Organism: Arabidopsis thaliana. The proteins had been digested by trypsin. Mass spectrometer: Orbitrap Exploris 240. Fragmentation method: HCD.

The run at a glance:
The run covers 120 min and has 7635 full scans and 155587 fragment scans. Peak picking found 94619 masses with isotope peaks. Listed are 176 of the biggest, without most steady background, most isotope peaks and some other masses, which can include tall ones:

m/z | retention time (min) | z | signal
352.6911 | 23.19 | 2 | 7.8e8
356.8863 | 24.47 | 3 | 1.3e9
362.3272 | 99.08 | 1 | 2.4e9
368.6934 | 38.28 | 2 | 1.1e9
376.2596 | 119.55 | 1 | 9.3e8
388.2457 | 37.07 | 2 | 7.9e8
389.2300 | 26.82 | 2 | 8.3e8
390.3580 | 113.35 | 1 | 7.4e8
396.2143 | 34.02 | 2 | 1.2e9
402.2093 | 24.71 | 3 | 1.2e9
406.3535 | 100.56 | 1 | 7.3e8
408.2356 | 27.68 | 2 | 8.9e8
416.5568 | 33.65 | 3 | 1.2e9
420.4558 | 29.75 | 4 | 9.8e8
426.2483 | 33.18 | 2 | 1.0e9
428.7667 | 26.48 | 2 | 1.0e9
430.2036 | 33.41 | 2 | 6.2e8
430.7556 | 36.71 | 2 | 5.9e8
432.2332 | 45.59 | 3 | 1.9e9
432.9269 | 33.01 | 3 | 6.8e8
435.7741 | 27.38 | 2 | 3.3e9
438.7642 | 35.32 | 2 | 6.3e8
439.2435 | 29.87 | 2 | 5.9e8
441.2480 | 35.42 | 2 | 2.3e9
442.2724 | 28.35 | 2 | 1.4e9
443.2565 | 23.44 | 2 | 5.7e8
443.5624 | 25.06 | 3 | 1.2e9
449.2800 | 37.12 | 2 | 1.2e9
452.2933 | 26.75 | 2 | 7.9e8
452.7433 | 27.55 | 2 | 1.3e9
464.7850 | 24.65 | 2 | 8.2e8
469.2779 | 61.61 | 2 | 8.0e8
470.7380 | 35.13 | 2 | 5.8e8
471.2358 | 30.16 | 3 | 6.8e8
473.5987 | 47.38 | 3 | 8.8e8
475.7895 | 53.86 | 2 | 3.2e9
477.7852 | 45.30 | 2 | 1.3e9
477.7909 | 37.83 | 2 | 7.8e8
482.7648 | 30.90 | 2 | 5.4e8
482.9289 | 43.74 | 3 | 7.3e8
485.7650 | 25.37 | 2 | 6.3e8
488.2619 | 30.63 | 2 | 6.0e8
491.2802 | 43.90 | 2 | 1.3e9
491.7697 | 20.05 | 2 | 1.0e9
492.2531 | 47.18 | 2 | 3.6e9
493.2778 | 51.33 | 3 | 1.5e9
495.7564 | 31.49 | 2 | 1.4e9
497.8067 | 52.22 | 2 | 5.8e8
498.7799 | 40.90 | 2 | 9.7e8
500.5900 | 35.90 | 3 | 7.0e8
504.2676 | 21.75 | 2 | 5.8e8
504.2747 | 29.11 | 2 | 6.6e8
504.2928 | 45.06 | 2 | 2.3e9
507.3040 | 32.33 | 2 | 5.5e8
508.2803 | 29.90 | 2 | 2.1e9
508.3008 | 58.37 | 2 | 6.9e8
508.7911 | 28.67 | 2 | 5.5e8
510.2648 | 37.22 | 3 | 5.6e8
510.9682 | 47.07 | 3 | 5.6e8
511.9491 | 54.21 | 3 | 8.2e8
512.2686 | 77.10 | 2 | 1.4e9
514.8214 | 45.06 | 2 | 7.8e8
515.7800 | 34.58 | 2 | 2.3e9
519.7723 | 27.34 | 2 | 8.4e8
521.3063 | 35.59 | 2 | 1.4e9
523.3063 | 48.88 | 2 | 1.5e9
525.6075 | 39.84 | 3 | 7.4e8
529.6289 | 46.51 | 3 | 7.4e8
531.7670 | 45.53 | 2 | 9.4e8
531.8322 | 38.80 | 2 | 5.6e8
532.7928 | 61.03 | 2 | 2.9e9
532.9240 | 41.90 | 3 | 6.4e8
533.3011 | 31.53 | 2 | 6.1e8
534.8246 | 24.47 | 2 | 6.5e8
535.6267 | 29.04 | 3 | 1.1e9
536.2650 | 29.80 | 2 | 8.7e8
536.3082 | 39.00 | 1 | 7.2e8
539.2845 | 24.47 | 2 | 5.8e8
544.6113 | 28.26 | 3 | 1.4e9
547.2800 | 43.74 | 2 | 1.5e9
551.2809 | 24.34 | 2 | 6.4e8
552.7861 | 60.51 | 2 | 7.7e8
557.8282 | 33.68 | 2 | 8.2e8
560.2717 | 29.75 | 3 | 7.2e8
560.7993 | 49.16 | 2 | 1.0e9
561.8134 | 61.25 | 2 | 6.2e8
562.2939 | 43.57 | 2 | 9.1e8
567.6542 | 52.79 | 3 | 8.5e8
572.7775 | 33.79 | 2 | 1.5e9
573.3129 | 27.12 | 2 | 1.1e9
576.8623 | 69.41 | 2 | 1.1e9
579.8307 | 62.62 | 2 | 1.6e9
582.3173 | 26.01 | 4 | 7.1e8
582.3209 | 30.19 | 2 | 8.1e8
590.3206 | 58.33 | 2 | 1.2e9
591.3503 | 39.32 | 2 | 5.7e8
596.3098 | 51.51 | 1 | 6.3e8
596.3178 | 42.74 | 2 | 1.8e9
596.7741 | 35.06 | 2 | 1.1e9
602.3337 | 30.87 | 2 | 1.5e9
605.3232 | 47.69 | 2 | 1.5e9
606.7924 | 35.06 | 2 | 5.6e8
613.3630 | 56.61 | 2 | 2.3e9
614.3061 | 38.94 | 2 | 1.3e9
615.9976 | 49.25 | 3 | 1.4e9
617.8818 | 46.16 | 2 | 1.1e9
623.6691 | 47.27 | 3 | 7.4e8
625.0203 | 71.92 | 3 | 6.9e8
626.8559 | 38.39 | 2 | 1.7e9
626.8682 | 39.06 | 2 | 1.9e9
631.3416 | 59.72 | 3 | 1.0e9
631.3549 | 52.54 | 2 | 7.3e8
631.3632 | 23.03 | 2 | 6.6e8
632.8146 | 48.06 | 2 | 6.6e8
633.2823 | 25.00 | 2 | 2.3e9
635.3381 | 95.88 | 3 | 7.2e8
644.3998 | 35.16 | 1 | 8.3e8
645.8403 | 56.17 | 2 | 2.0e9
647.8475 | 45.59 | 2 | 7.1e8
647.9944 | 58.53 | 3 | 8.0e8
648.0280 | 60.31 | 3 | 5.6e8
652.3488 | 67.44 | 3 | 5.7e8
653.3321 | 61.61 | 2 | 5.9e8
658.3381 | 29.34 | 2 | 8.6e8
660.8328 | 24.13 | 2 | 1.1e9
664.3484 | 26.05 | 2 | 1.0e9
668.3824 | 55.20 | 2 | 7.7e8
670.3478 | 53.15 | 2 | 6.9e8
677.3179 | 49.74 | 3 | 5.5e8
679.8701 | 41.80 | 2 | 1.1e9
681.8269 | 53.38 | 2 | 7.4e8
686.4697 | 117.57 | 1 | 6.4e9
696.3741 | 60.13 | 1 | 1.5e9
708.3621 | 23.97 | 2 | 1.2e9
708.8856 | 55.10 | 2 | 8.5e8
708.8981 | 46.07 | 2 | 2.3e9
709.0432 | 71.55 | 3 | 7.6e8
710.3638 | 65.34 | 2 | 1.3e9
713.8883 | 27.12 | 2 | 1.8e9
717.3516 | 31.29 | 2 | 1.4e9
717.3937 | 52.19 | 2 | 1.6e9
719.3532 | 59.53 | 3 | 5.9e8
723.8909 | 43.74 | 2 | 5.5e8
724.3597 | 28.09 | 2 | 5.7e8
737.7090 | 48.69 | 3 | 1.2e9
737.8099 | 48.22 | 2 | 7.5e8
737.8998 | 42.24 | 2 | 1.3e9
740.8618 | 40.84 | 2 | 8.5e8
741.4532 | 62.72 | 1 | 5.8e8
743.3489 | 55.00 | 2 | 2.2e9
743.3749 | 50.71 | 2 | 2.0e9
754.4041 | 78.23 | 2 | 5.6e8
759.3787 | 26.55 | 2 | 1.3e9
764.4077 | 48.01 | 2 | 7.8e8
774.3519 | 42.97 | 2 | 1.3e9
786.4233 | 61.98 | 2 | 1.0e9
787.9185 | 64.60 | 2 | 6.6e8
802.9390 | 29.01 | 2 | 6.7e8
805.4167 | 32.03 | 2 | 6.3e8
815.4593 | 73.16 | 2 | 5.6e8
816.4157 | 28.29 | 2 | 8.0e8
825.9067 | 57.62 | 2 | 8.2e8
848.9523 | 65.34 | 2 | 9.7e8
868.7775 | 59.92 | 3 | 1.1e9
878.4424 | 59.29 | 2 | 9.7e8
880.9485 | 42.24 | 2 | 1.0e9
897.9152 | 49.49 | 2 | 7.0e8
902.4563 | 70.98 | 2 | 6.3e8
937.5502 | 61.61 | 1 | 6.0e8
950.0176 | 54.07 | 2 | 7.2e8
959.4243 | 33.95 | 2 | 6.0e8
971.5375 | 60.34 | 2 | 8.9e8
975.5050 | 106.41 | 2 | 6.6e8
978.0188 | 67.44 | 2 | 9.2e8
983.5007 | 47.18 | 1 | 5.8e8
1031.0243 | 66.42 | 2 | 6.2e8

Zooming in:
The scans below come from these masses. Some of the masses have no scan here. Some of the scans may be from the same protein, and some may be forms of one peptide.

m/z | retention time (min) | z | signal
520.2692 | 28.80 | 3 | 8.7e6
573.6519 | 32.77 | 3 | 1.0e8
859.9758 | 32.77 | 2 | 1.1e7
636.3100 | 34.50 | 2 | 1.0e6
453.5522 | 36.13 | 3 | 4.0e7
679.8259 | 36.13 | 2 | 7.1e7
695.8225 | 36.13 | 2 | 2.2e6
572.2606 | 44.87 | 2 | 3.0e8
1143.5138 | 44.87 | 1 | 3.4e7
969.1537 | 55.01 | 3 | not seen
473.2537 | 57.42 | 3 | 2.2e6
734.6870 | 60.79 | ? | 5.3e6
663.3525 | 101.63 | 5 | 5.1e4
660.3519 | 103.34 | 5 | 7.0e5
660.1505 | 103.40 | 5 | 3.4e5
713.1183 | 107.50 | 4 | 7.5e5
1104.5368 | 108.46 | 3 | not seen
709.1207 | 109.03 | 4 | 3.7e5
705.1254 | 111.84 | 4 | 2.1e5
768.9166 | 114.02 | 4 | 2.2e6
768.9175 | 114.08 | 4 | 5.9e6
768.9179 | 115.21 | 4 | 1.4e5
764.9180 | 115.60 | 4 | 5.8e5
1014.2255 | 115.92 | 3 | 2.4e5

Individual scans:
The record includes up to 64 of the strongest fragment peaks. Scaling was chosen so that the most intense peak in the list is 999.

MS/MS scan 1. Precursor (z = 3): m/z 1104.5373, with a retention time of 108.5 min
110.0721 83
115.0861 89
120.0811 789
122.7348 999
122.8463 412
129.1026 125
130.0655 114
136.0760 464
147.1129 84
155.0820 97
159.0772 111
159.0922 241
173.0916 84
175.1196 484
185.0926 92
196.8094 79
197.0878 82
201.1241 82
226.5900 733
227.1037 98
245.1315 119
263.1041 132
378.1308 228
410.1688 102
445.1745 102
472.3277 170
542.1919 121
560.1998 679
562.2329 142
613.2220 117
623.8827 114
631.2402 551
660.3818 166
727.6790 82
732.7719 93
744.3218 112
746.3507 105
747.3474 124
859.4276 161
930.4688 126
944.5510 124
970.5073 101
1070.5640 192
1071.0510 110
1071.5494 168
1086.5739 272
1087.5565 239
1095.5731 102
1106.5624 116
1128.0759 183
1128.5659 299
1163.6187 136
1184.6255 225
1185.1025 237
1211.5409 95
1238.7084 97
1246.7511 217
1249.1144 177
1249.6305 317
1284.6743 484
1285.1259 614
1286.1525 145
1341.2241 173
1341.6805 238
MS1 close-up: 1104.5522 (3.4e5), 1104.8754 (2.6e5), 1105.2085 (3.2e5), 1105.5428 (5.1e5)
Best candidate: [-17.0265]-QAFDDAIAELDSLNEESYKDSTLIMQLLR
Assignment confidence: probable, 90%
Source protein: 14-3-3-like protein GF14 epsilon (GRF10, P48347)
Peak labels:
175.1196 → y(1)
660.3818 → y(5)
970.5073 → y(16)++
1070.5640 → y(18)++
1128.0759 → y(19)++
1184.6255 → y(20)++
1249.1144 → y(21)++
1284.6743 → y(22)++
445.1745 → b(4)
560.1998 → b(5)
631.2402 → b(6)
744.3218 → b(7)
542.1919 → b(5)-H2O
613.2220 → b(6)-H2O
155.0820 → a(2)
378.1308 → int(FDD)
120.0811 → immonium F
136.0760 → immonium Y

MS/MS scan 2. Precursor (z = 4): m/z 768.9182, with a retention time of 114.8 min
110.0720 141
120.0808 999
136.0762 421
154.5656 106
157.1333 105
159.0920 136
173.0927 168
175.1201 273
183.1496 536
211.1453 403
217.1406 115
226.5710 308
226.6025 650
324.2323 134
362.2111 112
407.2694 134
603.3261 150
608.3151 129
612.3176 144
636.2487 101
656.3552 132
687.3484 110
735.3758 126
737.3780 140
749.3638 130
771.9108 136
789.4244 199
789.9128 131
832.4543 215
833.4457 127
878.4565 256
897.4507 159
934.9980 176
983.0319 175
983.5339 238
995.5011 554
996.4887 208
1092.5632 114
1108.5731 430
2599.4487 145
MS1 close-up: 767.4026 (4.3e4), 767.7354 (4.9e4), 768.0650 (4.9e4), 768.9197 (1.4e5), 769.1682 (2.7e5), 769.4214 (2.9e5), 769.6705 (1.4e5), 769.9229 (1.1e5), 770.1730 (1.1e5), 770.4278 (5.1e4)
Best candidate: FYSLHTFVLPLLTAVFMLM[+15.9949]HFLM[+15.9949]IR
Assignment confidence: likely, 80%
Close rivals: FYSLHTFVLPLLTAVFM[+15.9949]LMHFLM[+15.9949]IR (unlikely, 10%)
The doubt is over which residue is modified.
Source protein: Cytochrome b6 (petB, P56773)
Peak labels under the best match:
175.1201 → y(1)
832.4543 → y(6)
1092.5632 → y(8)
612.3176 → y(9)++
735.3758 → y(11)++
983.0319 → y(16)++
749.3638 → b(6)
995.5011 → b(8)
1108.5731 → b(9)
603.3261 → b(10)++
173.0927 → int(TA)
183.1496 → int(LP-CO)
211.1453 → int(LP)
110.0720 → immonium H
120.0808 → immonium F
136.0762 → immonium Y
983.5339 → y(16)++ isotope

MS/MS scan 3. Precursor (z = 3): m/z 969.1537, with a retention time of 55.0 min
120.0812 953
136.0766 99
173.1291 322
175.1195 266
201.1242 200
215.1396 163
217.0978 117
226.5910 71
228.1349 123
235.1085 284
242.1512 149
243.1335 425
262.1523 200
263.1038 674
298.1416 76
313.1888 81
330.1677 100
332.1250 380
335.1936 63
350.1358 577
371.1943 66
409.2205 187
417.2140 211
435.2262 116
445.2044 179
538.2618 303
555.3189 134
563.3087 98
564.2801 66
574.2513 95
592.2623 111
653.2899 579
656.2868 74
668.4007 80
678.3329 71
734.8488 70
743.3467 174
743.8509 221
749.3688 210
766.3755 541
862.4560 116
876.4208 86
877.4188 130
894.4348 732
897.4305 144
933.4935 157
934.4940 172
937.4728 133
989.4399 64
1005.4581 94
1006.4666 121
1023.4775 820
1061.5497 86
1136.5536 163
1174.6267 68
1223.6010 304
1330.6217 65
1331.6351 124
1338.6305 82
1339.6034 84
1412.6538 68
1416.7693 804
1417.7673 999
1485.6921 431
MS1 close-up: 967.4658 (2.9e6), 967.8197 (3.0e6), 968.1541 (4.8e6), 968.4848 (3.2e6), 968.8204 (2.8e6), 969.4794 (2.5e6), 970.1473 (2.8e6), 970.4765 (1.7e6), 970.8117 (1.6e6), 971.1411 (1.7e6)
Best candidate: M[+15.9949]SKVYDWFEERLEIQAIADDITSK picked at isotope +2
Assignment confidence: likely, 80%
Close rivals: MSKVYDW[+15.9949]FEERLEIQAIADDITSK picked at isotope +2 (unlikely, 10%)
The doubt is over which residue is modified.
Source protein: Cytochrome b6 (petB, P56773)
Peak labels under the best match:
335.1936 → y(3)
563.3087 → y(5)
678.3329 → y(6)
749.3688 → y(7)
862.4560 → y(8)
933.4935 → y(9)
1061.5497 → y(10)
1174.6267 → y(11)
1416.7693 → y(13)
120.0812 → immonium F
136.0766 → immonium Y
934.4940 → y(9) isotope
1417.7673 → y(13) isotope

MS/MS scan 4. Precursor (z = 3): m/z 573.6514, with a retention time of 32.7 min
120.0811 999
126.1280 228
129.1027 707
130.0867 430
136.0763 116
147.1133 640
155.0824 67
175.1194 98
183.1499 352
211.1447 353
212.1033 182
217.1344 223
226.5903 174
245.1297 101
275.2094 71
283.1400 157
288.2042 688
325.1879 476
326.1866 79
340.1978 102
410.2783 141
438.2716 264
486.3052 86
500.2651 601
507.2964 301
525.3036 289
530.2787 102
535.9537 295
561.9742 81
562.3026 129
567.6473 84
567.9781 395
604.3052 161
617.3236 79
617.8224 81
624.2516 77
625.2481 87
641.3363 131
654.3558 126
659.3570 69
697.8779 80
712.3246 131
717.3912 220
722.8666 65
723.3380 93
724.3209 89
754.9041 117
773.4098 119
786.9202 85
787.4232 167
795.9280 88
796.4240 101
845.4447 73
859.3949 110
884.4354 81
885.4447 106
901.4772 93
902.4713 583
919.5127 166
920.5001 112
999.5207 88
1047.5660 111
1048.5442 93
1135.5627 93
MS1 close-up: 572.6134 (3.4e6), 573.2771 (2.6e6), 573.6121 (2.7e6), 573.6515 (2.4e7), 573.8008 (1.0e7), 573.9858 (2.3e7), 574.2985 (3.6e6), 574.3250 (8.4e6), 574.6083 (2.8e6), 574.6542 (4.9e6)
Best candidate: LNPISFNRARFDLR
Assignment confidence: likely, 70%
Close rivals: LPNISFNRARFDLR (unlikely, 15%)
Two adjacent residues could be the other way round.
Source protein: Thioredoxin-like 1-3, chloroplastic (At2g33270, O22779), if the peptide is right
Peak labels under the best match:
175.1194 → y(1)
288.2042 → y(2)
1047.5660 → y(8)
641.3363 → y(10)++
697.8779 → y(11)++
325.1879 → b(3)
438.2716 → b(4)
525.3036 → b(5)
507.2964 → b(5)-H2O
654.3558 → b(6)-H2O
410.2783 → a(4)
567.6473 → prec-H2O+++
567.9781 → prec-NH3+++
120.0811 → immonium F
Likely also present: FPGQLNSDLR [z=2] - b(2) 245.1297, y(5) 604.3052, y(6) 717.3912, y(7) 845.4447, b(8) 859.3949, y(8) 902.4713, y(9) 999.5207

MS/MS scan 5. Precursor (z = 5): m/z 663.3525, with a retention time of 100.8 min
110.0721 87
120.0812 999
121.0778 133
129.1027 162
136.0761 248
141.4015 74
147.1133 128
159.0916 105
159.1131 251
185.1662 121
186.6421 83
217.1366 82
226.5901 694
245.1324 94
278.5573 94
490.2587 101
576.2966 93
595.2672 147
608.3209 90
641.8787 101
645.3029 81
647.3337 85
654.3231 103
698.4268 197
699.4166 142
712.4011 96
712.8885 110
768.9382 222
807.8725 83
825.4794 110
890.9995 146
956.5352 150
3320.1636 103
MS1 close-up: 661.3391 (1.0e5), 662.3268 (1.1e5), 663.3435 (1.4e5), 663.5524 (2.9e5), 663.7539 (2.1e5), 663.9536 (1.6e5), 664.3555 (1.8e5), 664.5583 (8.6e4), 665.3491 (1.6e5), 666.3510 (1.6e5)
Best candidate: SVHRWSASMM[+15.9949]VLMMILHVFRVYLTGGFK
Assignment confidence: possible, 50%
Close rivals: SVHRWSASM[+15.9949]MVLMMILHVFRVYLTGGFK (possible, 40%)
The doubt is over which residue is modified.
Source protein: Cytochrome b6 (petB, P56773)
Peak labels under the best match:
147.1133 → y(1)
712.4011 → y(12)++
768.9382 → y(13)++
825.4794 → y(14)++
890.9995 → y(15)++
956.5352 → y(16)++
595.2672 → b(10)++
129.1027 → y(1)-H2O
159.1131 → a(2)
217.1366 → int(LM-CO)
245.1324 → int(LM)
110.0721 → immonium H
120.0812 → immonium F
136.0761 → immonium Y
159.0916 → immonium W

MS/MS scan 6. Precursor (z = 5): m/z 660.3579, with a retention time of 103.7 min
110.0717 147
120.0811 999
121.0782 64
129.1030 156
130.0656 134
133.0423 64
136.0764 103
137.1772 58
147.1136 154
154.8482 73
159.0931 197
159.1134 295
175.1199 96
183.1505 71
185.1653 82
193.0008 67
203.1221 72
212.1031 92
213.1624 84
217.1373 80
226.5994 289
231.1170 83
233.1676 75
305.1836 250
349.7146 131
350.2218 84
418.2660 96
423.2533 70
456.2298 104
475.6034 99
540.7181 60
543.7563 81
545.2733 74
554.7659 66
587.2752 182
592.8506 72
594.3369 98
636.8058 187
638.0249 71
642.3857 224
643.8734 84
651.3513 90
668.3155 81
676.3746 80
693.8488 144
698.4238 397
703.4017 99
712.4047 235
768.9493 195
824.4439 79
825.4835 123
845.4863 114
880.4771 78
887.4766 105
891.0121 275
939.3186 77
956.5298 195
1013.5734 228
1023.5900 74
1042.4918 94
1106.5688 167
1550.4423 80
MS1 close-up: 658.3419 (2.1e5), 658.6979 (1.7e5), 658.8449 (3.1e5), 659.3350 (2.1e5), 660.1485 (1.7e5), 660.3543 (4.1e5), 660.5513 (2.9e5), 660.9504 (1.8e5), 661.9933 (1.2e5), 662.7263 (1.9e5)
Best candidate: SVHRWSASMMVLMMILHVFRVYLTGGFK picked at isotope +1
Assignment confidence: probable, 90%
Source protein: Cytochrome b6 (petB, P56773)
Peak labels:
147.1136 → y(1)
594.3369 → y(10)++
643.8734 → y(11)++
712.4047 → y(12)++
768.9493 → y(13)++
825.4835 → y(14)++
891.0121 → y(15)++
956.5298 → y(16)++
638.0249 → y(16)+++
456.2298 → b(8)++
1042.4918 → b(9)
587.2752 → b(10)++
636.8058 → b(11)++
129.1030 → y(1)-H2O
1023.5900 → y(9)-NH3
703.4017 → y(12)-H2O++
159.1134 → a(2)
185.1653 → int(VL-CO)
203.1221 → int(MV-CO)
213.1624 → int(VL)
231.1170 → int(MV)
350.2218 → int(LHV)
110.0717 → immonium H
120.0811 → immonium F
136.0764 → immonium Y
159.0931 → immonium W

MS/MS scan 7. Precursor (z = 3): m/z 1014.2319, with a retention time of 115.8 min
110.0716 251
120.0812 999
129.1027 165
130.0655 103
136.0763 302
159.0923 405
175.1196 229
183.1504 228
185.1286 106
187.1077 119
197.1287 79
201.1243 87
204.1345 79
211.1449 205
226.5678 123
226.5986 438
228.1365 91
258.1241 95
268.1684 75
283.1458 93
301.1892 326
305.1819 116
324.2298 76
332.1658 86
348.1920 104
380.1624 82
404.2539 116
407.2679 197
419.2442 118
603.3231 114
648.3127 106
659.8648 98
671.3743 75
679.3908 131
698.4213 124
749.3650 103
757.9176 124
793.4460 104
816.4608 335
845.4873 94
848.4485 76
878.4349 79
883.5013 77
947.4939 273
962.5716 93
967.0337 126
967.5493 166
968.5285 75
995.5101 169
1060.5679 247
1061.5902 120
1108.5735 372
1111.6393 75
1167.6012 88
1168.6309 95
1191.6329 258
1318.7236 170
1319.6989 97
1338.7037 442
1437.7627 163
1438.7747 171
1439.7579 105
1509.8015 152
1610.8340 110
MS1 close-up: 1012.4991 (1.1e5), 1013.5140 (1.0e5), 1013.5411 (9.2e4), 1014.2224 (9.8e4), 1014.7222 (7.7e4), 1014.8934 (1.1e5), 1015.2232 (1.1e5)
Best candidate: FYSLHTFVLPLLTAVFMLMHFLMIR
Assignment confidence: probable, 90%
Source protein: Cytochrome b6 (petB, P56773)
Peak labels:
175.1196 → y(1)
419.2442 → y(3)
679.3908 → y(5)
816.4608 → y(6)
947.4939 → y(7)
1060.5679 → y(8)
1191.6329 → y(9)
1338.7037 → y(10)
1437.7627 → y(11)
967.0337 → y(16)++
648.3127 → b(5)
749.3650 → b(6)
995.5101 → b(8)
1108.5735 → b(9)
603.3231 → b(10)++
1318.7236 → b(11)
659.8648 → b(11)++
1438.7747 → y(24)-NH3++
380.1624 → b(3)-H2O
878.4349 → b(7)-H2O
757.9176 → b(13)-H2O++
793.4460 → b(14)-H2O++
283.1458 → a(2)
183.1504 → int(LP-CO)
201.1243 → int(SL)
211.1449 → int(LP)
324.2298 → int(LPL)
348.1920 → int(TFV)
110.0716 → immonium H
120.0812 → immonium F
136.0763 → immonium Y

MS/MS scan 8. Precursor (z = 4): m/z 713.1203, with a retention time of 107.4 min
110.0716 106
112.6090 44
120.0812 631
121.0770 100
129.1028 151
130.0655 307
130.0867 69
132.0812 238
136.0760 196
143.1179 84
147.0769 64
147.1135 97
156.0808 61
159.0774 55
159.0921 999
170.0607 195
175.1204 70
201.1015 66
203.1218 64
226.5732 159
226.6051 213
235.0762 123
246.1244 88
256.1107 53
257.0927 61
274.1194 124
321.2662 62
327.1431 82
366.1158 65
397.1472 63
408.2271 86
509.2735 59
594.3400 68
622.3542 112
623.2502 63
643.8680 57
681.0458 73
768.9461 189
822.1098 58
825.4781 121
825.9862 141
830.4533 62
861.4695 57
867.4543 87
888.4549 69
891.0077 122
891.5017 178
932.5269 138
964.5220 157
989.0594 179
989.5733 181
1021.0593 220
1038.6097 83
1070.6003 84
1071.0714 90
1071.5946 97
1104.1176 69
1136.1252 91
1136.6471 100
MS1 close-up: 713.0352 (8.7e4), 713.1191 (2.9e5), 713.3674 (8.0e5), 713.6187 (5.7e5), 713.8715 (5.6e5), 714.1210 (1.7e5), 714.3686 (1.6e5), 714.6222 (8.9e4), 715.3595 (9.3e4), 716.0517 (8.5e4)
Best candidate: WSASM[+15.9949]MVLM[+15.9949]MILHVFRVYLTGGFK
Assignment confidence: likely, 70%
Close rivals: WSASMM[+15.9949]VLM[+15.9949]MILHVFRVYLTGGFK (unlikely, 20%); WSASM[+15.9949]MVLMM[+15.9949]ILHVFRVYLTGGFK (unlikely, 5%)
The doubt is over which residue is modified.
Source protein: Cytochrome b6 (petB, P56773)
Peak labels under the best match:
147.1135 → y(1)
408.2271 → y(4)
509.2735 → y(5)
622.3542 → y(6)
594.3400 → y(10)++
643.8680 → y(11)++
768.9461 → y(13)++
825.4781 → y(14)++
891.0077 → y(15)++
964.5220 → y(16)++
1021.0593 → y(17)++
681.0458 → y(17)+++
1070.6003 → y(18)++
1136.1252 → y(19)++
888.4549 → y(23)+++
274.1194 → b(2)
129.1028 → y(1)-H2O
130.0867 → y(1)-NH3
867.4543 → y(8)-NH3
932.5269 → y(16)-CH4SO++
989.0594 → y(17)-CH4SO++
1104.1176 → y(19)-CH4SO++
256.1107 → b(2)-H2O
327.1431 → b(3)-H2O
246.1244 → a(2)
159.0774 → int(SA)
235.0762 → int(SM[+15.9949])
366.1158 → int(SM[+15.9949]M)
110.0716 → immonium H
120.0812 → immonium F
136.0760 → immonium Y
159.0921 → immonium W
825.9862 → y(14)++ isotope
891.5017 → y(15)++ isotope

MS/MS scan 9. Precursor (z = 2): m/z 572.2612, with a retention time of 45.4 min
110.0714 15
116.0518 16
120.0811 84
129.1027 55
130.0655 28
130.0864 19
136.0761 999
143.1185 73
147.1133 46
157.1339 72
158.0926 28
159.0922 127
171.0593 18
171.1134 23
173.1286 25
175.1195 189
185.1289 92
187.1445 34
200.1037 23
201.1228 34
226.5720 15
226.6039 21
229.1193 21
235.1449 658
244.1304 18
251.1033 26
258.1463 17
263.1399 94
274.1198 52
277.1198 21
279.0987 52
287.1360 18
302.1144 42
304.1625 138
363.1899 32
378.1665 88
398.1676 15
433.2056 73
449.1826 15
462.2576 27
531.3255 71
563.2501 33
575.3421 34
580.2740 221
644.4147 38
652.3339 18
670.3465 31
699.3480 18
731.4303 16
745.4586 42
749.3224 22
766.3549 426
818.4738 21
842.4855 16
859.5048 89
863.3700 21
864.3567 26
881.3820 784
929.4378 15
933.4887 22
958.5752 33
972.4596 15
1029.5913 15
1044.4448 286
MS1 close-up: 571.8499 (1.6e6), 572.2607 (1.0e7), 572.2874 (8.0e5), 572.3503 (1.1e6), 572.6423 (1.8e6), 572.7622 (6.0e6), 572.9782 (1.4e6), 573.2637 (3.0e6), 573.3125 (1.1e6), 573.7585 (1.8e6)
Best candidate: VYDWFEER
Assignment confidence: confident, 99%
Source protein: Cytochrome b6 (petB, P56773)
Peak labels:
175.1195 → y(1)
304.1625 → y(2)
433.2056 → y(3)
580.2740 → y(4)
766.3549 → y(5)
881.3820 → y(6)
1044.4448 → y(7)
263.1399 → b(2)
378.1665 → b(3)
158.0926 → y(1)-NH3
287.1360 → y(2)-NH3
749.3224 → y(5)-NH3
863.3700 → y(6)-H2O
864.3567 → y(6)-NH3
235.1449 → a(2)
563.2501 → prec-H2O++
251.1033 → int(YD-CO)
274.1198 → int(DW-CO)
277.1198 → int(FE)
279.0987 → int(YD)
302.1144 → int(DW)
449.1826 → int(DWF)
120.0811 → immonium F
136.0761 → immonium Y
159.0922 → immonium W
Likely also present: KDPLESIDSGVLVSEK [z=3] - y(1) 147.1133, b(2) 244.1304, y(3) 363.1899, y(4) 462.2576, y(5) 575.3421, b(6) 670.3465, y(7) 731.4303, y(9) 933.4887

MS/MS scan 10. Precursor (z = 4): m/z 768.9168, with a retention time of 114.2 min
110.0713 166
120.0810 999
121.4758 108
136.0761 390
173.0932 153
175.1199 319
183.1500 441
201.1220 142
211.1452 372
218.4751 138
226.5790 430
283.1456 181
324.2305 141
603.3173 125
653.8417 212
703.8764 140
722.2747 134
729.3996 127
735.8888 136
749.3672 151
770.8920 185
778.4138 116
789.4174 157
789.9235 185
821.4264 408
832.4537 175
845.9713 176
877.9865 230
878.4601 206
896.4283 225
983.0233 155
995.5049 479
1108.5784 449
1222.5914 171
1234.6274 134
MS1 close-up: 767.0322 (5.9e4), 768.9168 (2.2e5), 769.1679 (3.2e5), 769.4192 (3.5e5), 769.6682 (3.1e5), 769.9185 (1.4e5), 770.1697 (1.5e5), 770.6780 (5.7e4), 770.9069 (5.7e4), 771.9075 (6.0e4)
Against scan 7, this peptide measures about 31.96 Da heavier. Recurring here: scan 7's b(6), b(8), b(9), b(10)++ and y(1). Moved by the same mass, divided by the ion's charge: scan 7's y(16)++ to 983.0233.
Best candidate: FYSLHTFVLPLLTAVFM[+15.9949]LMHFLM[+15.9949]IR
Assignment confidence: possible, 55%
Close rivals: FYSLHTFVLPLLTAVFMLM[+15.9949]HFLM[+15.9949]IR (unlikely, 30%); other (unlikely, 15%)
The doubt is over which residue is modified.
Source protein: Cytochrome b6 (petB, P56773)
Peak labels under the best match:
175.1199 → y(1)
832.4537 → y(6)
770.8920 → y(12)++
821.4264 → y(13)++
983.0233 → y(16)++
749.3672 → b(6)
896.4283 → b(7)
995.5049 → b(8)
1108.5784 → b(9)
603.3173 → b(10)++
789.4174 → y(13)-CH4SO++
283.1456 → a(2)
173.0932 → int(TA)
183.1500 → int(LP-CO)
201.1220 → int(SL)
211.1452 → int(LP)
324.2305 → int(LPL)
110.0713 → immonium H
120.0810 → immonium F
136.0761 → immonium Y
789.9235 → y(13)-CH4SO++ isotope

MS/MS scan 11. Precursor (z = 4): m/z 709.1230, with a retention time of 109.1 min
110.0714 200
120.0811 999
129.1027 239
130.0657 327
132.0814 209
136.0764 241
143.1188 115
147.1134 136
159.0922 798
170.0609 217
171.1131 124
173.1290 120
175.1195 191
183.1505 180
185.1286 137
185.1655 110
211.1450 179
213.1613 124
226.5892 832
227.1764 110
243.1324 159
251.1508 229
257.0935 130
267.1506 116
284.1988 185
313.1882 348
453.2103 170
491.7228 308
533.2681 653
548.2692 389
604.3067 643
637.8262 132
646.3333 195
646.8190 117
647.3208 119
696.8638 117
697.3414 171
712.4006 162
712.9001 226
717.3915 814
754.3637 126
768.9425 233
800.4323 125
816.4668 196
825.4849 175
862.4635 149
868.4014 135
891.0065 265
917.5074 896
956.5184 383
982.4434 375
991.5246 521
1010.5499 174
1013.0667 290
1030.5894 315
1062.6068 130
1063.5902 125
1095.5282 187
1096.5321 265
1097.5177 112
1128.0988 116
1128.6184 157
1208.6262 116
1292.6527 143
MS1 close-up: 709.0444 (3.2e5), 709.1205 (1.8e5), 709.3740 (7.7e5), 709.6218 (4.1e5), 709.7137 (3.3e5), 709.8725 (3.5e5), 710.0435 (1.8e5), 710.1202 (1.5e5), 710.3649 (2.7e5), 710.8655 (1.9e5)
Best candidate: WSASMM[+15.9949]VLMMILHVFRVYLTGGFK
Assignment confidence: possible, 45%
Close rivals: WSASM[+15.9949]MVLMMILHVFRVYLTGGFK (possible, 45%)
The doubt is over which residue is modified.
Source protein: Cytochrome b6 (petB, P56773)
Peak labels under the best match:
147.1134 → y(1)
712.4006 → y(12)++
768.9425 → y(13)++
825.4849 → y(14)++
891.0065 → y(15)++
956.5184 → y(16)++
1013.0667 → y(17)++
1062.6068 → y(18)++
129.1027 → y(1)-H2O
110.0714 → immonium H
120.0811 → immonium F
136.0764 → immonium Y
159.0922 → immonium W
712.9001 → y(12)++ isotope
Likely also present: HLSDPFGNNLLTVIAGTAER [z=3] - y(1) 175.1195, b(2) 251.1508, b(4) 453.2103, y(5) 533.2681, y(6) 604.3067, y(7) 717.3915, y(8) 816.4668, b(8) 868.4014, y(9) 917.5074, b(9) 982.4434, y(10) 1030.5894, b(10) 1095.5282

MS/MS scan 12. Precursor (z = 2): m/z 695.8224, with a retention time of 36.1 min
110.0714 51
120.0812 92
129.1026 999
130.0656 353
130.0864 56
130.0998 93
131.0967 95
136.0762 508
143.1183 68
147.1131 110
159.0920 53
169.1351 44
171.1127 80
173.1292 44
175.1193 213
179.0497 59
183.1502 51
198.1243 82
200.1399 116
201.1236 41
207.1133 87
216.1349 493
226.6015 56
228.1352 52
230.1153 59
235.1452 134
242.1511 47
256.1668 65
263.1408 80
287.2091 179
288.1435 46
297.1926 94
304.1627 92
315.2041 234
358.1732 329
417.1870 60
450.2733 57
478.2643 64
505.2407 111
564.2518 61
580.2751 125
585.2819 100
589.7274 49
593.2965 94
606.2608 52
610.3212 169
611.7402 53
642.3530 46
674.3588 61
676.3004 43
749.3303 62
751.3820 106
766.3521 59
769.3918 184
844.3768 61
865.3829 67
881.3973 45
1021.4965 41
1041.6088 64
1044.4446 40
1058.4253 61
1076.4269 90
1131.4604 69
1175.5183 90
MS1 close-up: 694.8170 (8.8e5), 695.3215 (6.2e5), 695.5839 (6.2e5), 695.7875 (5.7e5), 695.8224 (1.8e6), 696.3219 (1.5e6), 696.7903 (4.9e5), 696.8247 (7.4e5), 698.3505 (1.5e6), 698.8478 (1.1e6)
Compared with scan 9, this peptide measures about 247.12 Da heavier. Recurring here: scan 9's y(1), y(2) and y(4).
Best candidate: SKVYDW[+31.9898]FEER
Assignment confidence: likely, 75%
Close rivals: other (unlikely, 25%)
Source protein: Cytochrome b6 (petB, P56773), if the peptide is right
Peak labels:
175.1193 → y(1)
304.1627 → y(2)
580.2751 → y(4)
1076.4269 → y(7)
1175.5183 → y(8)
216.1349 → b(2)
315.2041 → b(3)
478.2643 → b(4)
593.2965 → b(5)
1058.4253 → y(7)-H2O
198.1243 → b(2)-H2O
297.1926 → b(3)-H2O
288.1435 → b(5)-H2O++
287.2091 → a(3)
450.2733 → a(4)
120.0812 → immonium F
136.0762 → immonium Y
159.0920 → immonium W

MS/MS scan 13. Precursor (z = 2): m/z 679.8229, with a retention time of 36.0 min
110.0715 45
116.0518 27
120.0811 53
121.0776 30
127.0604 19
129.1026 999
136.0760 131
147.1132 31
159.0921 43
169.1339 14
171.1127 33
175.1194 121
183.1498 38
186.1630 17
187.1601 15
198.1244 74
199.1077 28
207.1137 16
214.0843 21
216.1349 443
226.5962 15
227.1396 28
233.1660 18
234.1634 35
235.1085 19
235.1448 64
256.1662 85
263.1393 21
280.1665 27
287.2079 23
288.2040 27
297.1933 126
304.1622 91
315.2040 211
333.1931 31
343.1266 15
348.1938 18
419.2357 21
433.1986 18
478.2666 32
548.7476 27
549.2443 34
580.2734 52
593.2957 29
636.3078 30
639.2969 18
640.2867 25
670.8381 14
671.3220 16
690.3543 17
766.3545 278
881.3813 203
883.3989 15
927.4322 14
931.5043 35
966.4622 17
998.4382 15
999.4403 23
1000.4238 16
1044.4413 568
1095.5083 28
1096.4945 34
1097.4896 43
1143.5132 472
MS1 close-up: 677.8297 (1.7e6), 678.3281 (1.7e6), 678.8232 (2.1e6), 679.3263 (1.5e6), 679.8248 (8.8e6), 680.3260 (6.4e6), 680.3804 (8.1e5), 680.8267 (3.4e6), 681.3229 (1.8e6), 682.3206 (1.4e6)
Against scan 9, the neutral mass is about 215.12 Da heavier. Recurring here: that scan's y(1), y(2), y(4), y(5), y(6) and y(7). Shifted by that mass: that scan's b(2) to 478.2666 (b(4) here), b(3) to 593.2957 (b(5) here).
Best candidate: SKVYDWFEER
Assignment confidence: confident, 99%
Source protein: Cytochrome b6 (petB, P56773)
Peak labels:
175.1194 → y(1)
304.1622 → y(2)
580.2734 → y(4)
766.3545 → y(5)
881.3813 → y(6)
1044.4413 → y(7)
1143.5132 → y(8)
636.3078 → y(9)++
216.1349 → b(2)
315.2040 → b(3)
478.2666 → b(4)
593.2957 → b(5)
198.1244 → b(2)-H2O
199.1077 → b(2)-NH3
297.1933 → b(3)-H2O
287.2079 → a(3)
235.1448 → int(VY-CO)
263.1393 → int(VY)
120.0811 → immonium F
136.0760 → immonium Y
159.0921 → immonium W

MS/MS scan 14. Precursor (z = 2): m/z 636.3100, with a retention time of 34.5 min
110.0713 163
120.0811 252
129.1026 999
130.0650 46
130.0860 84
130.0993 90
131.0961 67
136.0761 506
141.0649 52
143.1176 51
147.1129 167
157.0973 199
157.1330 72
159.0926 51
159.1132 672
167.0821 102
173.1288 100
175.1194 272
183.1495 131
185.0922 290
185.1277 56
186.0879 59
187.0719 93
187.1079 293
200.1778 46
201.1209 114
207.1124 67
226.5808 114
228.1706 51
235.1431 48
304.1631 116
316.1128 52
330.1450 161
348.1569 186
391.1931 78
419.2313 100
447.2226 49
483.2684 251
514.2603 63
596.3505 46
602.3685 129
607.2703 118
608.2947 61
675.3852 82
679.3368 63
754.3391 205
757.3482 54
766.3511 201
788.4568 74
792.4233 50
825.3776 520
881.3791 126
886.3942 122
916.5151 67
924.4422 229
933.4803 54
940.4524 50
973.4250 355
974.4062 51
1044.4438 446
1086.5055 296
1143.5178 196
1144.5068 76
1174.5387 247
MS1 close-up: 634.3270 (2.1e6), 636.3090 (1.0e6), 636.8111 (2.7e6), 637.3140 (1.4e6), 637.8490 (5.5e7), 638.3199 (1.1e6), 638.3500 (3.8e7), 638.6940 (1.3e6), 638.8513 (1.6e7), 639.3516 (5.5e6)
Compared with scan 13, the neutral mass is about 87.03 Da lighter. Recurring here: scan 13's y(1), y(2), y(5), y(6), y(7) and y(8).
Best candidate: KVYDWFEER
Assignment confidence: confident, 99%
Source protein: Cytochrome b6 (petB, P56773)
Peak labels:
175.1194 → y(1)
304.1631 → y(2)
766.3511 → y(5)
881.3791 → y(6)
1044.4438 → y(7)
1143.5178 → y(8)
228.1706 → b(2)
200.1778 → a(2)
120.0811 → immonium F
136.0761 → immonium Y
159.0926 → immonium W

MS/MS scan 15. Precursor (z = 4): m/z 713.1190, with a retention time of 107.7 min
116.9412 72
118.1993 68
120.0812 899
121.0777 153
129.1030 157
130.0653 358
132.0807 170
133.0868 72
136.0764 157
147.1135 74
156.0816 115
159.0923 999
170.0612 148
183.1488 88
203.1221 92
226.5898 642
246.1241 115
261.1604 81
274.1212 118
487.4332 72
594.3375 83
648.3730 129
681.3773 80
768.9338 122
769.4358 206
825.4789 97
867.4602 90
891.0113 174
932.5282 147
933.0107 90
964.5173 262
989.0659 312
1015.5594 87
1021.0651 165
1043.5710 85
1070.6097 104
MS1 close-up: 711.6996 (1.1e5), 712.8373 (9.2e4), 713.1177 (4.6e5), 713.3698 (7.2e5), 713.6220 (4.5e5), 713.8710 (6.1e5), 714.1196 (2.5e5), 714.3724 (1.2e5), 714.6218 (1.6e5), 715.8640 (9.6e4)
Best candidate: WSASM[+15.9949]MVLM[+15.9949]MILHVFRVYLTGGFK
Assignment confidence: possible, 40%
Close rivals: WSASMM[+15.9949]VLM[+15.9949]MILHVFRVYLTGGFK (possible, 40%); WSASMM[+15.9949]VLMM[+15.9949]ILHVFRVYLTGGFK (unlikely, 5%); WSASM[+15.9949]MVLMM[+15.9949]ILHVFRVYLTGGFK (unlikely, 5%)
The doubt is over which residue is modified.
Source protein: Cytochrome b6 (petB, P56773)
Peak labels under the best match:
147.1135 → y(1)
594.3375 → y(10)++
768.9338 → y(13)++
825.4789 → y(14)++
891.0113 → y(15)++
964.5173 → y(16)++
1021.0651 → y(17)++
1070.6097 → y(18)++
274.1212 → b(2)
129.1030 → y(1)-H2O
867.4602 → y(8)-NH3
932.5282 → y(16)-CH4SO++
989.0659 → y(17)-CH4SO++
246.1241 → a(2)
120.0812 → immonium F
136.0764 → immonium Y
159.0923 → immonium W
769.4358 → y(13)++ isotope

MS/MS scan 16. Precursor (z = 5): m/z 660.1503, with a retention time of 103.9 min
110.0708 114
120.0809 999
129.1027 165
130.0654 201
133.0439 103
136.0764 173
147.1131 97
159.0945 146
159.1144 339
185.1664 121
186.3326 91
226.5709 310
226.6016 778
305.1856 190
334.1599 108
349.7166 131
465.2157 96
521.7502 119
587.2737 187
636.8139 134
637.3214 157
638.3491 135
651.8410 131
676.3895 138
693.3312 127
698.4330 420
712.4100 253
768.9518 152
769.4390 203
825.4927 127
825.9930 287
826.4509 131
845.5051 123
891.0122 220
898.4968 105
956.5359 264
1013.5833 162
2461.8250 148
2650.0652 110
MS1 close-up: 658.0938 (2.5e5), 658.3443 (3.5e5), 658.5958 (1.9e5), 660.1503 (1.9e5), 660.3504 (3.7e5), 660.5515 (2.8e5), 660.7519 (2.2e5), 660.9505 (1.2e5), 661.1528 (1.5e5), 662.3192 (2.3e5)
Best candidate: SVHRWSASMMVLMMILHVFRVYLTGGFK
Assignment confidence: probable, 90%
Source protein: Cytochrome b6 (petB, P56773)
Peak labels:
147.1131 → y(1)
712.4100 → y(12)++
768.9518 → y(13)++
825.4927 → y(14)++
891.0122 → y(15)++
956.5359 → y(16)++
521.7502 → b(9)++
587.2737 → b(10)++
636.8139 → b(11)++
129.1027 → y(1)-H2O
159.1144 → a(2)
110.0708 → immonium H
120.0809 → immonium F
136.0764 → immonium Y
159.0945 → immonium W
637.3214 → b(11)++ isotope

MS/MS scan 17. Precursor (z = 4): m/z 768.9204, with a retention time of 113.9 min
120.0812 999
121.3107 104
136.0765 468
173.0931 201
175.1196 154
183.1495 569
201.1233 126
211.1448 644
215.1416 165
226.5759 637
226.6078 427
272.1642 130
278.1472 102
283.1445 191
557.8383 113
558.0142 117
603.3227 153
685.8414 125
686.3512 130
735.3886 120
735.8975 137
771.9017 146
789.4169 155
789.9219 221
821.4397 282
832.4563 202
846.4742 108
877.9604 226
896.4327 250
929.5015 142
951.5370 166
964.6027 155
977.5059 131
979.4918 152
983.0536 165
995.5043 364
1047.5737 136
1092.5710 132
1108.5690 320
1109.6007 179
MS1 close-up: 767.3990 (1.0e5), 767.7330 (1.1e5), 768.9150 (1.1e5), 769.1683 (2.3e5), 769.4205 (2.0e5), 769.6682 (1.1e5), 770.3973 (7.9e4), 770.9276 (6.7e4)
Against scan 7, the neutral mass is about 31.98 Da heavier. Shared peaks include scan 7's b(8), b(9), b(10)++ and y(1). Shifted by that mass: scan 7's y(7) to 979.4918, y(8) to 1092.5710.
Best candidate: FYSLHTFVLPLLTAVFMLM[+15.9949]HFLM[+15.9949]IR
Assignment confidence: probable, 90%
Source protein: Cytochrome b6 (petB, P56773)
Peak labels:
175.1196 → y(1)
832.4563 → y(6)
979.4918 → y(7)
1092.5710 → y(8)
685.8414 → y(10)++
735.3886 → y(11)++
877.9604 → y(14)++
896.4327 → b(7)
995.5043 → b(8)
1108.5690 → b(9)
603.3227 → b(10)++
1047.5737 → b(18)++
977.5059 → b(8)-H2O
283.1445 → a(2)
173.0931 → int(TA)
183.1495 → int(LP-CO)
201.1233 → int(SL)
211.1448 → int(LP)
215.1416 → int(LT)
120.0812 → immonium F
136.0765 → immonium Y

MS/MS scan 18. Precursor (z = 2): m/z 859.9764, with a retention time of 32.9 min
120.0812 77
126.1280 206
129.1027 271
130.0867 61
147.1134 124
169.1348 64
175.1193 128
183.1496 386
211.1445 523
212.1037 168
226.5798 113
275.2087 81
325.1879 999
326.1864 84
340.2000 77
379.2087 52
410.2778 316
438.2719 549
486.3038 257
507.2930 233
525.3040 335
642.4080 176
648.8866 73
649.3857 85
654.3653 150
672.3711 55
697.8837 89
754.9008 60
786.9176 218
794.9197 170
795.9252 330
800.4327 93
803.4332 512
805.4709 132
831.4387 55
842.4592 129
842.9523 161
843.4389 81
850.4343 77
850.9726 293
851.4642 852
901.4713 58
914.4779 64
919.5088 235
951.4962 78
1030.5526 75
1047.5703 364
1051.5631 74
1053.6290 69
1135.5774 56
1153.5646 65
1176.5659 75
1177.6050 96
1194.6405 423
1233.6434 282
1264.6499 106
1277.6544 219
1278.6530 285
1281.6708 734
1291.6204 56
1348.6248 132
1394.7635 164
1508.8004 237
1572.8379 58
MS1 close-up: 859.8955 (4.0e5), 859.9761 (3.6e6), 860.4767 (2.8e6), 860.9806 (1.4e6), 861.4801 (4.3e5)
Best candidate: LPNISFNRARFDLR
Assignment confidence: possible, 55%
Close rivals: LNPISFNRARFDLR (unlikely, 15%); other (unlikely, 30%)
Two adjacent residues could be the other way round.
Peak labels under the best match:
175.1193 → y(1)
1047.5703 → y(8)
1194.6405 → y(9)
1281.6708 → y(10)
1394.7635 → y(11)
697.8837 → y(11)++
1508.8004 → y(12)
754.9008 → y(12)++
803.4332 → y(13)++
211.1445 → b(2)
325.1879 → b(3)
438.2719 → b(4)
525.3040 → b(5)
672.3711 → b(6)
1030.5526 → y(8)-NH3
1177.6050 → y(9)-NH3
1264.6499 → y(10)-NH3
794.9197 → y(13)-NH3++
507.2930 → b(5)-H2O
654.3653 → b(6)-H2O
183.1496 → a(2)
410.2778 → a(4)
850.9726 → prec-H2O++
851.4642 → prec-NH3++
212.1037 → int(PN)
120.0812 → immonium F

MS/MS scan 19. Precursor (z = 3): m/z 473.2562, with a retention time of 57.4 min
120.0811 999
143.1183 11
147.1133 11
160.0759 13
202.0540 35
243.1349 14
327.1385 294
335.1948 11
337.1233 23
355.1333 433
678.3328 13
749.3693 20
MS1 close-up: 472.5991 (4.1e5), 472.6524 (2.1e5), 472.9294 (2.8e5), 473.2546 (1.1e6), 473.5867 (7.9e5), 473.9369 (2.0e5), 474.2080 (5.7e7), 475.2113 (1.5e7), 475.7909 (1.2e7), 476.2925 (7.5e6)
Best candidate: LEIQAIADDITSK picked at isotope +1
Assignment confidence: possible, 50%
Close rivals: LEIQ[+0.9840]AIADDITSK (unlikely, 35%); other (unlikely, 15%)
The 1 Da shift has two readings: isotope or deamidation.
Source protein: Cytochrome b6 (petB, P56773)
Peak labels under the best match:
147.1133 → y(1)
335.1948 → y(3)
678.3328 → y(6)
749.3693 → y(7)
243.1349 → b(2)

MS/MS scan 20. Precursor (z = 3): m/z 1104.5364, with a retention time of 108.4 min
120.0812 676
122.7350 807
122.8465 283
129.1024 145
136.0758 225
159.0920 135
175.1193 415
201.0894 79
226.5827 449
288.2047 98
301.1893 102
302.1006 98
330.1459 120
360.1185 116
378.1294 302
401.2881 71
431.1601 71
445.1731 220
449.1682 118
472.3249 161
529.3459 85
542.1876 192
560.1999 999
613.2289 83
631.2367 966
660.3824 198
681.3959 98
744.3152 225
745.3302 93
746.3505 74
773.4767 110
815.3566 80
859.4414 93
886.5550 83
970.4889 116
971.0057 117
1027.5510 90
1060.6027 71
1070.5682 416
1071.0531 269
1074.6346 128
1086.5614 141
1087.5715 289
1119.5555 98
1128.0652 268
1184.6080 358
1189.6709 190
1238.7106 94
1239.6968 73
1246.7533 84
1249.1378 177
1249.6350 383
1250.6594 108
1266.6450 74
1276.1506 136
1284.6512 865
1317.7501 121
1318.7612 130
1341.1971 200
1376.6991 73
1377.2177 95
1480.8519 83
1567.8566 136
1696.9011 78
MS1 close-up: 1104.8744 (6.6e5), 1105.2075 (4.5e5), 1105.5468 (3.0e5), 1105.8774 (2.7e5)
Same precursor as scan 1 and at about the same time. Shared peaks include that scan's b(7), y(1), y(5), y(16)++, y(19)++, y(20)++, y(21)++ and y(22)++.
Best candidate: [-17.0265]-QAFDDAIAELDSLNEESYKDSTLIMQLLR
Assignment confidence: confident, 99%
Source protein: 14-3-3-like protein GF14 epsilon (GRF10, P48347)
Peak labels:
175.1193 → y(1)
288.2047 → y(2)
401.2881 → y(3)
529.3459 → y(4)
660.3824 → y(5)
773.4767 → y(6)
886.5550 → y(7)
1074.6346 → y(9)
1189.6709 → y(10)
1317.7501 → y(11)
1567.8566 → y(13)
1696.9011 → y(14)
970.4889 → y(16)++
1128.0652 → y(19)++
1184.6080 → y(20)++
1249.1378 → y(21)++
1284.6512 → y(22)++
1341.1971 → y(23)++
1376.6991 → y(24)++
330.1459 → b(3)
445.1731 → b(4)
560.1999 → b(5)
631.2367 → b(6)
744.3152 → b(7)
815.3566 → b(8)
1119.5555 → y(19)-NH3++
1276.1506 → y(22)-NH3++
542.1876 → b(5)-H2O
613.2289 → b(6)-H2O
201.0894 → int(AE)
302.1006 → int(DDA)
378.1294 → int(FDD)
449.1682 → int(AFDD)
120.0812 → immonium F
136.0758 → immonium Y
1249.6350 → y(21)++ isotope
1318.7612 → y(11) isotope

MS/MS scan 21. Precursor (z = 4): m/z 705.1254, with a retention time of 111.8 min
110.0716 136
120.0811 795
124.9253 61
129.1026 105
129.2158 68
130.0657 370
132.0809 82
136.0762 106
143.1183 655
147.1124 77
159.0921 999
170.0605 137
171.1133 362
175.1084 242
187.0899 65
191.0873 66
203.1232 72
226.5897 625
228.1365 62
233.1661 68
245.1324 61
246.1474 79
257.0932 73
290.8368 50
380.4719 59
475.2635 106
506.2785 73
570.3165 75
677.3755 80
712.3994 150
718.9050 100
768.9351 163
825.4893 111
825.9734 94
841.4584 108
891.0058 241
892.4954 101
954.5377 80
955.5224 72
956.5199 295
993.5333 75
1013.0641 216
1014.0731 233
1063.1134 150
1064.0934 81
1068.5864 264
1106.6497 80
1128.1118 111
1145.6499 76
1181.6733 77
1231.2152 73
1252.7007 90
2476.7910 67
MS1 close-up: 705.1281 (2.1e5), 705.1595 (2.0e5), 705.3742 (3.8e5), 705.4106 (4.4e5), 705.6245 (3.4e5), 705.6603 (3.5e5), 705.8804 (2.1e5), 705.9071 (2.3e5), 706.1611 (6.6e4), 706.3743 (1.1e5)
Compared with scan 16, this peptide measures about 479.24 Da lighter. Shared peaks include scan 16's y(1), y(12)++, y(13)++, y(14)++, y(15)++ and y(16)++.
Best candidate: WSASMMVLMMILHVFRVYLTGGFK
Assignment confidence: probable, 90%
Source protein: Cytochrome b6 (petB, P56773)
Peak labels:
147.1124 → y(1)
712.3994 → y(12)++
475.2635 → y(12)+++
768.9351 → y(13)++
825.4893 → y(14)++
891.0058 → y(15)++
956.5199 → y(16)++
1013.0641 → y(17)++
1128.1118 → y(19)++
129.1026 → y(1)-H2O
110.0716 → immonium H
120.0811 → immonium F
136.0762 → immonium Y
159.0921 → immonium W
Likely also present: AVGVTHYLLGGIATTWAFFLARIIAVG [z=4] - b(2) 171.1133, y(2) 175.1084, b(3) 228.1365, b(8) 841.4584, b(9) 954.5377, b(11) 1068.5864, b(12) 1181.6733, b(13) 1252.7007

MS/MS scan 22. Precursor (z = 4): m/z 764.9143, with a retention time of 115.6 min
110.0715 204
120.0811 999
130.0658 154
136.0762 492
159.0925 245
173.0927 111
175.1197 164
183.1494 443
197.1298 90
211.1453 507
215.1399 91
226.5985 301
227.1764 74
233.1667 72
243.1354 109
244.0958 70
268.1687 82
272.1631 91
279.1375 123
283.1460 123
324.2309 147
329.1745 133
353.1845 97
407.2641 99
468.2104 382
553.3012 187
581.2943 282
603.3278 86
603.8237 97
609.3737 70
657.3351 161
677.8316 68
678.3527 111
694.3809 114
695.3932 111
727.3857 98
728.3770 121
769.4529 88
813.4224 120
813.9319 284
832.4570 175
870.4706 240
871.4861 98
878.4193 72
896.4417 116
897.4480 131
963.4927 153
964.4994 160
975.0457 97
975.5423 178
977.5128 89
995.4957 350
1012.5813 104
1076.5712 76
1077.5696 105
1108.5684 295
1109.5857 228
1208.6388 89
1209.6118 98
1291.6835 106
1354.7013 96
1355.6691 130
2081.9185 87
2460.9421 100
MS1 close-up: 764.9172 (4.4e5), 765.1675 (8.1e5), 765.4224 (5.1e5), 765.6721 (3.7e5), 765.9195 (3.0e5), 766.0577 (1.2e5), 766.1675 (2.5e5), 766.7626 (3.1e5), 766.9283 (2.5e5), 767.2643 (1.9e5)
Compared with scan 17, this peptide measures about 16.02 Da lighter. The peaks in common include that scan's b(7), b(8), b(9), b(10)++, y(1) and y(6). Moved by the same mass, divided by the ion's charge: that scan's y(8) to 1076.5712, y(11)++ to 727.3857.
Best candidate: FYSLHTFVLPLLTAVFMLMHFLM[+15.9949]IR
Assignment confidence: confident, 99%
Source protein: Cytochrome b6 (petB, P56773)
Peak labels:
175.1197 → y(1)
695.3932 → y(5)
832.4570 → y(6)
963.4927 → y(7)
1076.5712 → y(8)
1354.7013 → y(10)
727.3857 → y(11)++
813.4224 → y(13)++
975.0457 → y(16)++
896.4417 → b(7)
995.4957 → b(8)
1108.5684 → b(9)
603.3278 → b(10)++
678.3527 → y(5)-NH3
1012.5813 → y(8)-CH4SO
878.4193 → b(7)-H2O
283.1460 → a(2)
272.1631 → int(TAV)
324.2309 → int(LPL)
110.0715 → immonium H
120.0811 → immonium F
136.0762 → immonium Y
603.8237 → b(10)++ isotope
897.4480 → b(7) isotope
964.4994 → y(7) isotope
975.5423 → y(16)++ isotope

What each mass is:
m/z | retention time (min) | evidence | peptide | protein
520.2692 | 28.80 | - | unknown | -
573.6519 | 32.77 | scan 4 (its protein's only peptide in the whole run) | LNPISFNRARFDLR (uncertain) | At2g33270, if the peptide is right (rests on one peptide)
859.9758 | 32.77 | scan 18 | LPNISFNRARFDLR (uncertain) | -
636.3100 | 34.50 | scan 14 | KVYDWFEER | petB
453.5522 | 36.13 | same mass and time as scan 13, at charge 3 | SKVYDWFEER | petB
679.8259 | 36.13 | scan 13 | SKVYDWFEER | petB
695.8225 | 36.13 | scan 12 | SKVYDW[+31.9898]FEER (uncertain) | petB, if the peptide is right
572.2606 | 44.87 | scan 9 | VYDWFEER | petB
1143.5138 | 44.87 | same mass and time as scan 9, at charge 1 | VYDWFEER | petB
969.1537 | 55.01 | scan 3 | M[+15.9949]SKVYDWFEERLEIQAIADDITSK picked at isotope +2 (site uncertain) | petB
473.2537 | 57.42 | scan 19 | LEIQAIADDITSK picked at isotope +1 (uncertain) | petB
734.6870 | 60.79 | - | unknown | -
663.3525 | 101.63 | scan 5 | SVHRWSASMM[+15.9949]VLMMILHVFRVYLTGGFK (site uncertain) | petB
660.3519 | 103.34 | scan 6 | SVHRWSASMMVLMMILHVFRVYLTGGFK picked at isotope +1 | petB
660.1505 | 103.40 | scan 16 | SVHRWSASMMVLMMILHVFRVYLTGGFK | petB
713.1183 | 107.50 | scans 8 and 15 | WSASM[+15.9949]MVLM[+15.9949]MILHVFRVYLTGGFK (site uncertain) | petB
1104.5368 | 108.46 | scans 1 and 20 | [-17.0265]-QAFDDAIAELDSLNEESYKDSTLIMQLLR | GRF10
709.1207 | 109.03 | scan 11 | WSASMM[+15.9949]VLMMILHVFRVYLTGGFK (site uncertain) | petB
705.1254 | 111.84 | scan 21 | WSASMMVLMMILHVFRVYLTGGFK | petB
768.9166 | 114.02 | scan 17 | FYSLHTFVLPLLTAVFMLM[+15.9949]HFLM[+15.9949]IR | petB
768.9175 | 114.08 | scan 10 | FYSLHTFVLPLLTAVFM[+15.9949]LMHFLM[+15.9949]IR (site uncertain) | petB
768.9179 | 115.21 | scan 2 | FYSLHTFVLPLLTAVFMLM[+15.9949]HFLM[+15.9949]IR (site uncertain) | petB
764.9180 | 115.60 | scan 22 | FYSLHTFVLPLLTAVFMLMHFLM[+15.9949]IR | petB
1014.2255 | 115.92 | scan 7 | FYSLHTFVLPLLTAVFMLMHFLMIR | petB

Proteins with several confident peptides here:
- Scans 2, 3, 5, 6, 7, 8, 9, 10, 11, 13, 14, 15, 16, 17, 19, 21 and 22: 8 peptides of Cytochrome b6 (petB, P56773). These scans cover residues 1-24, 84-111 and 183-207 of its 215 residues. Scan 12 may belong here too.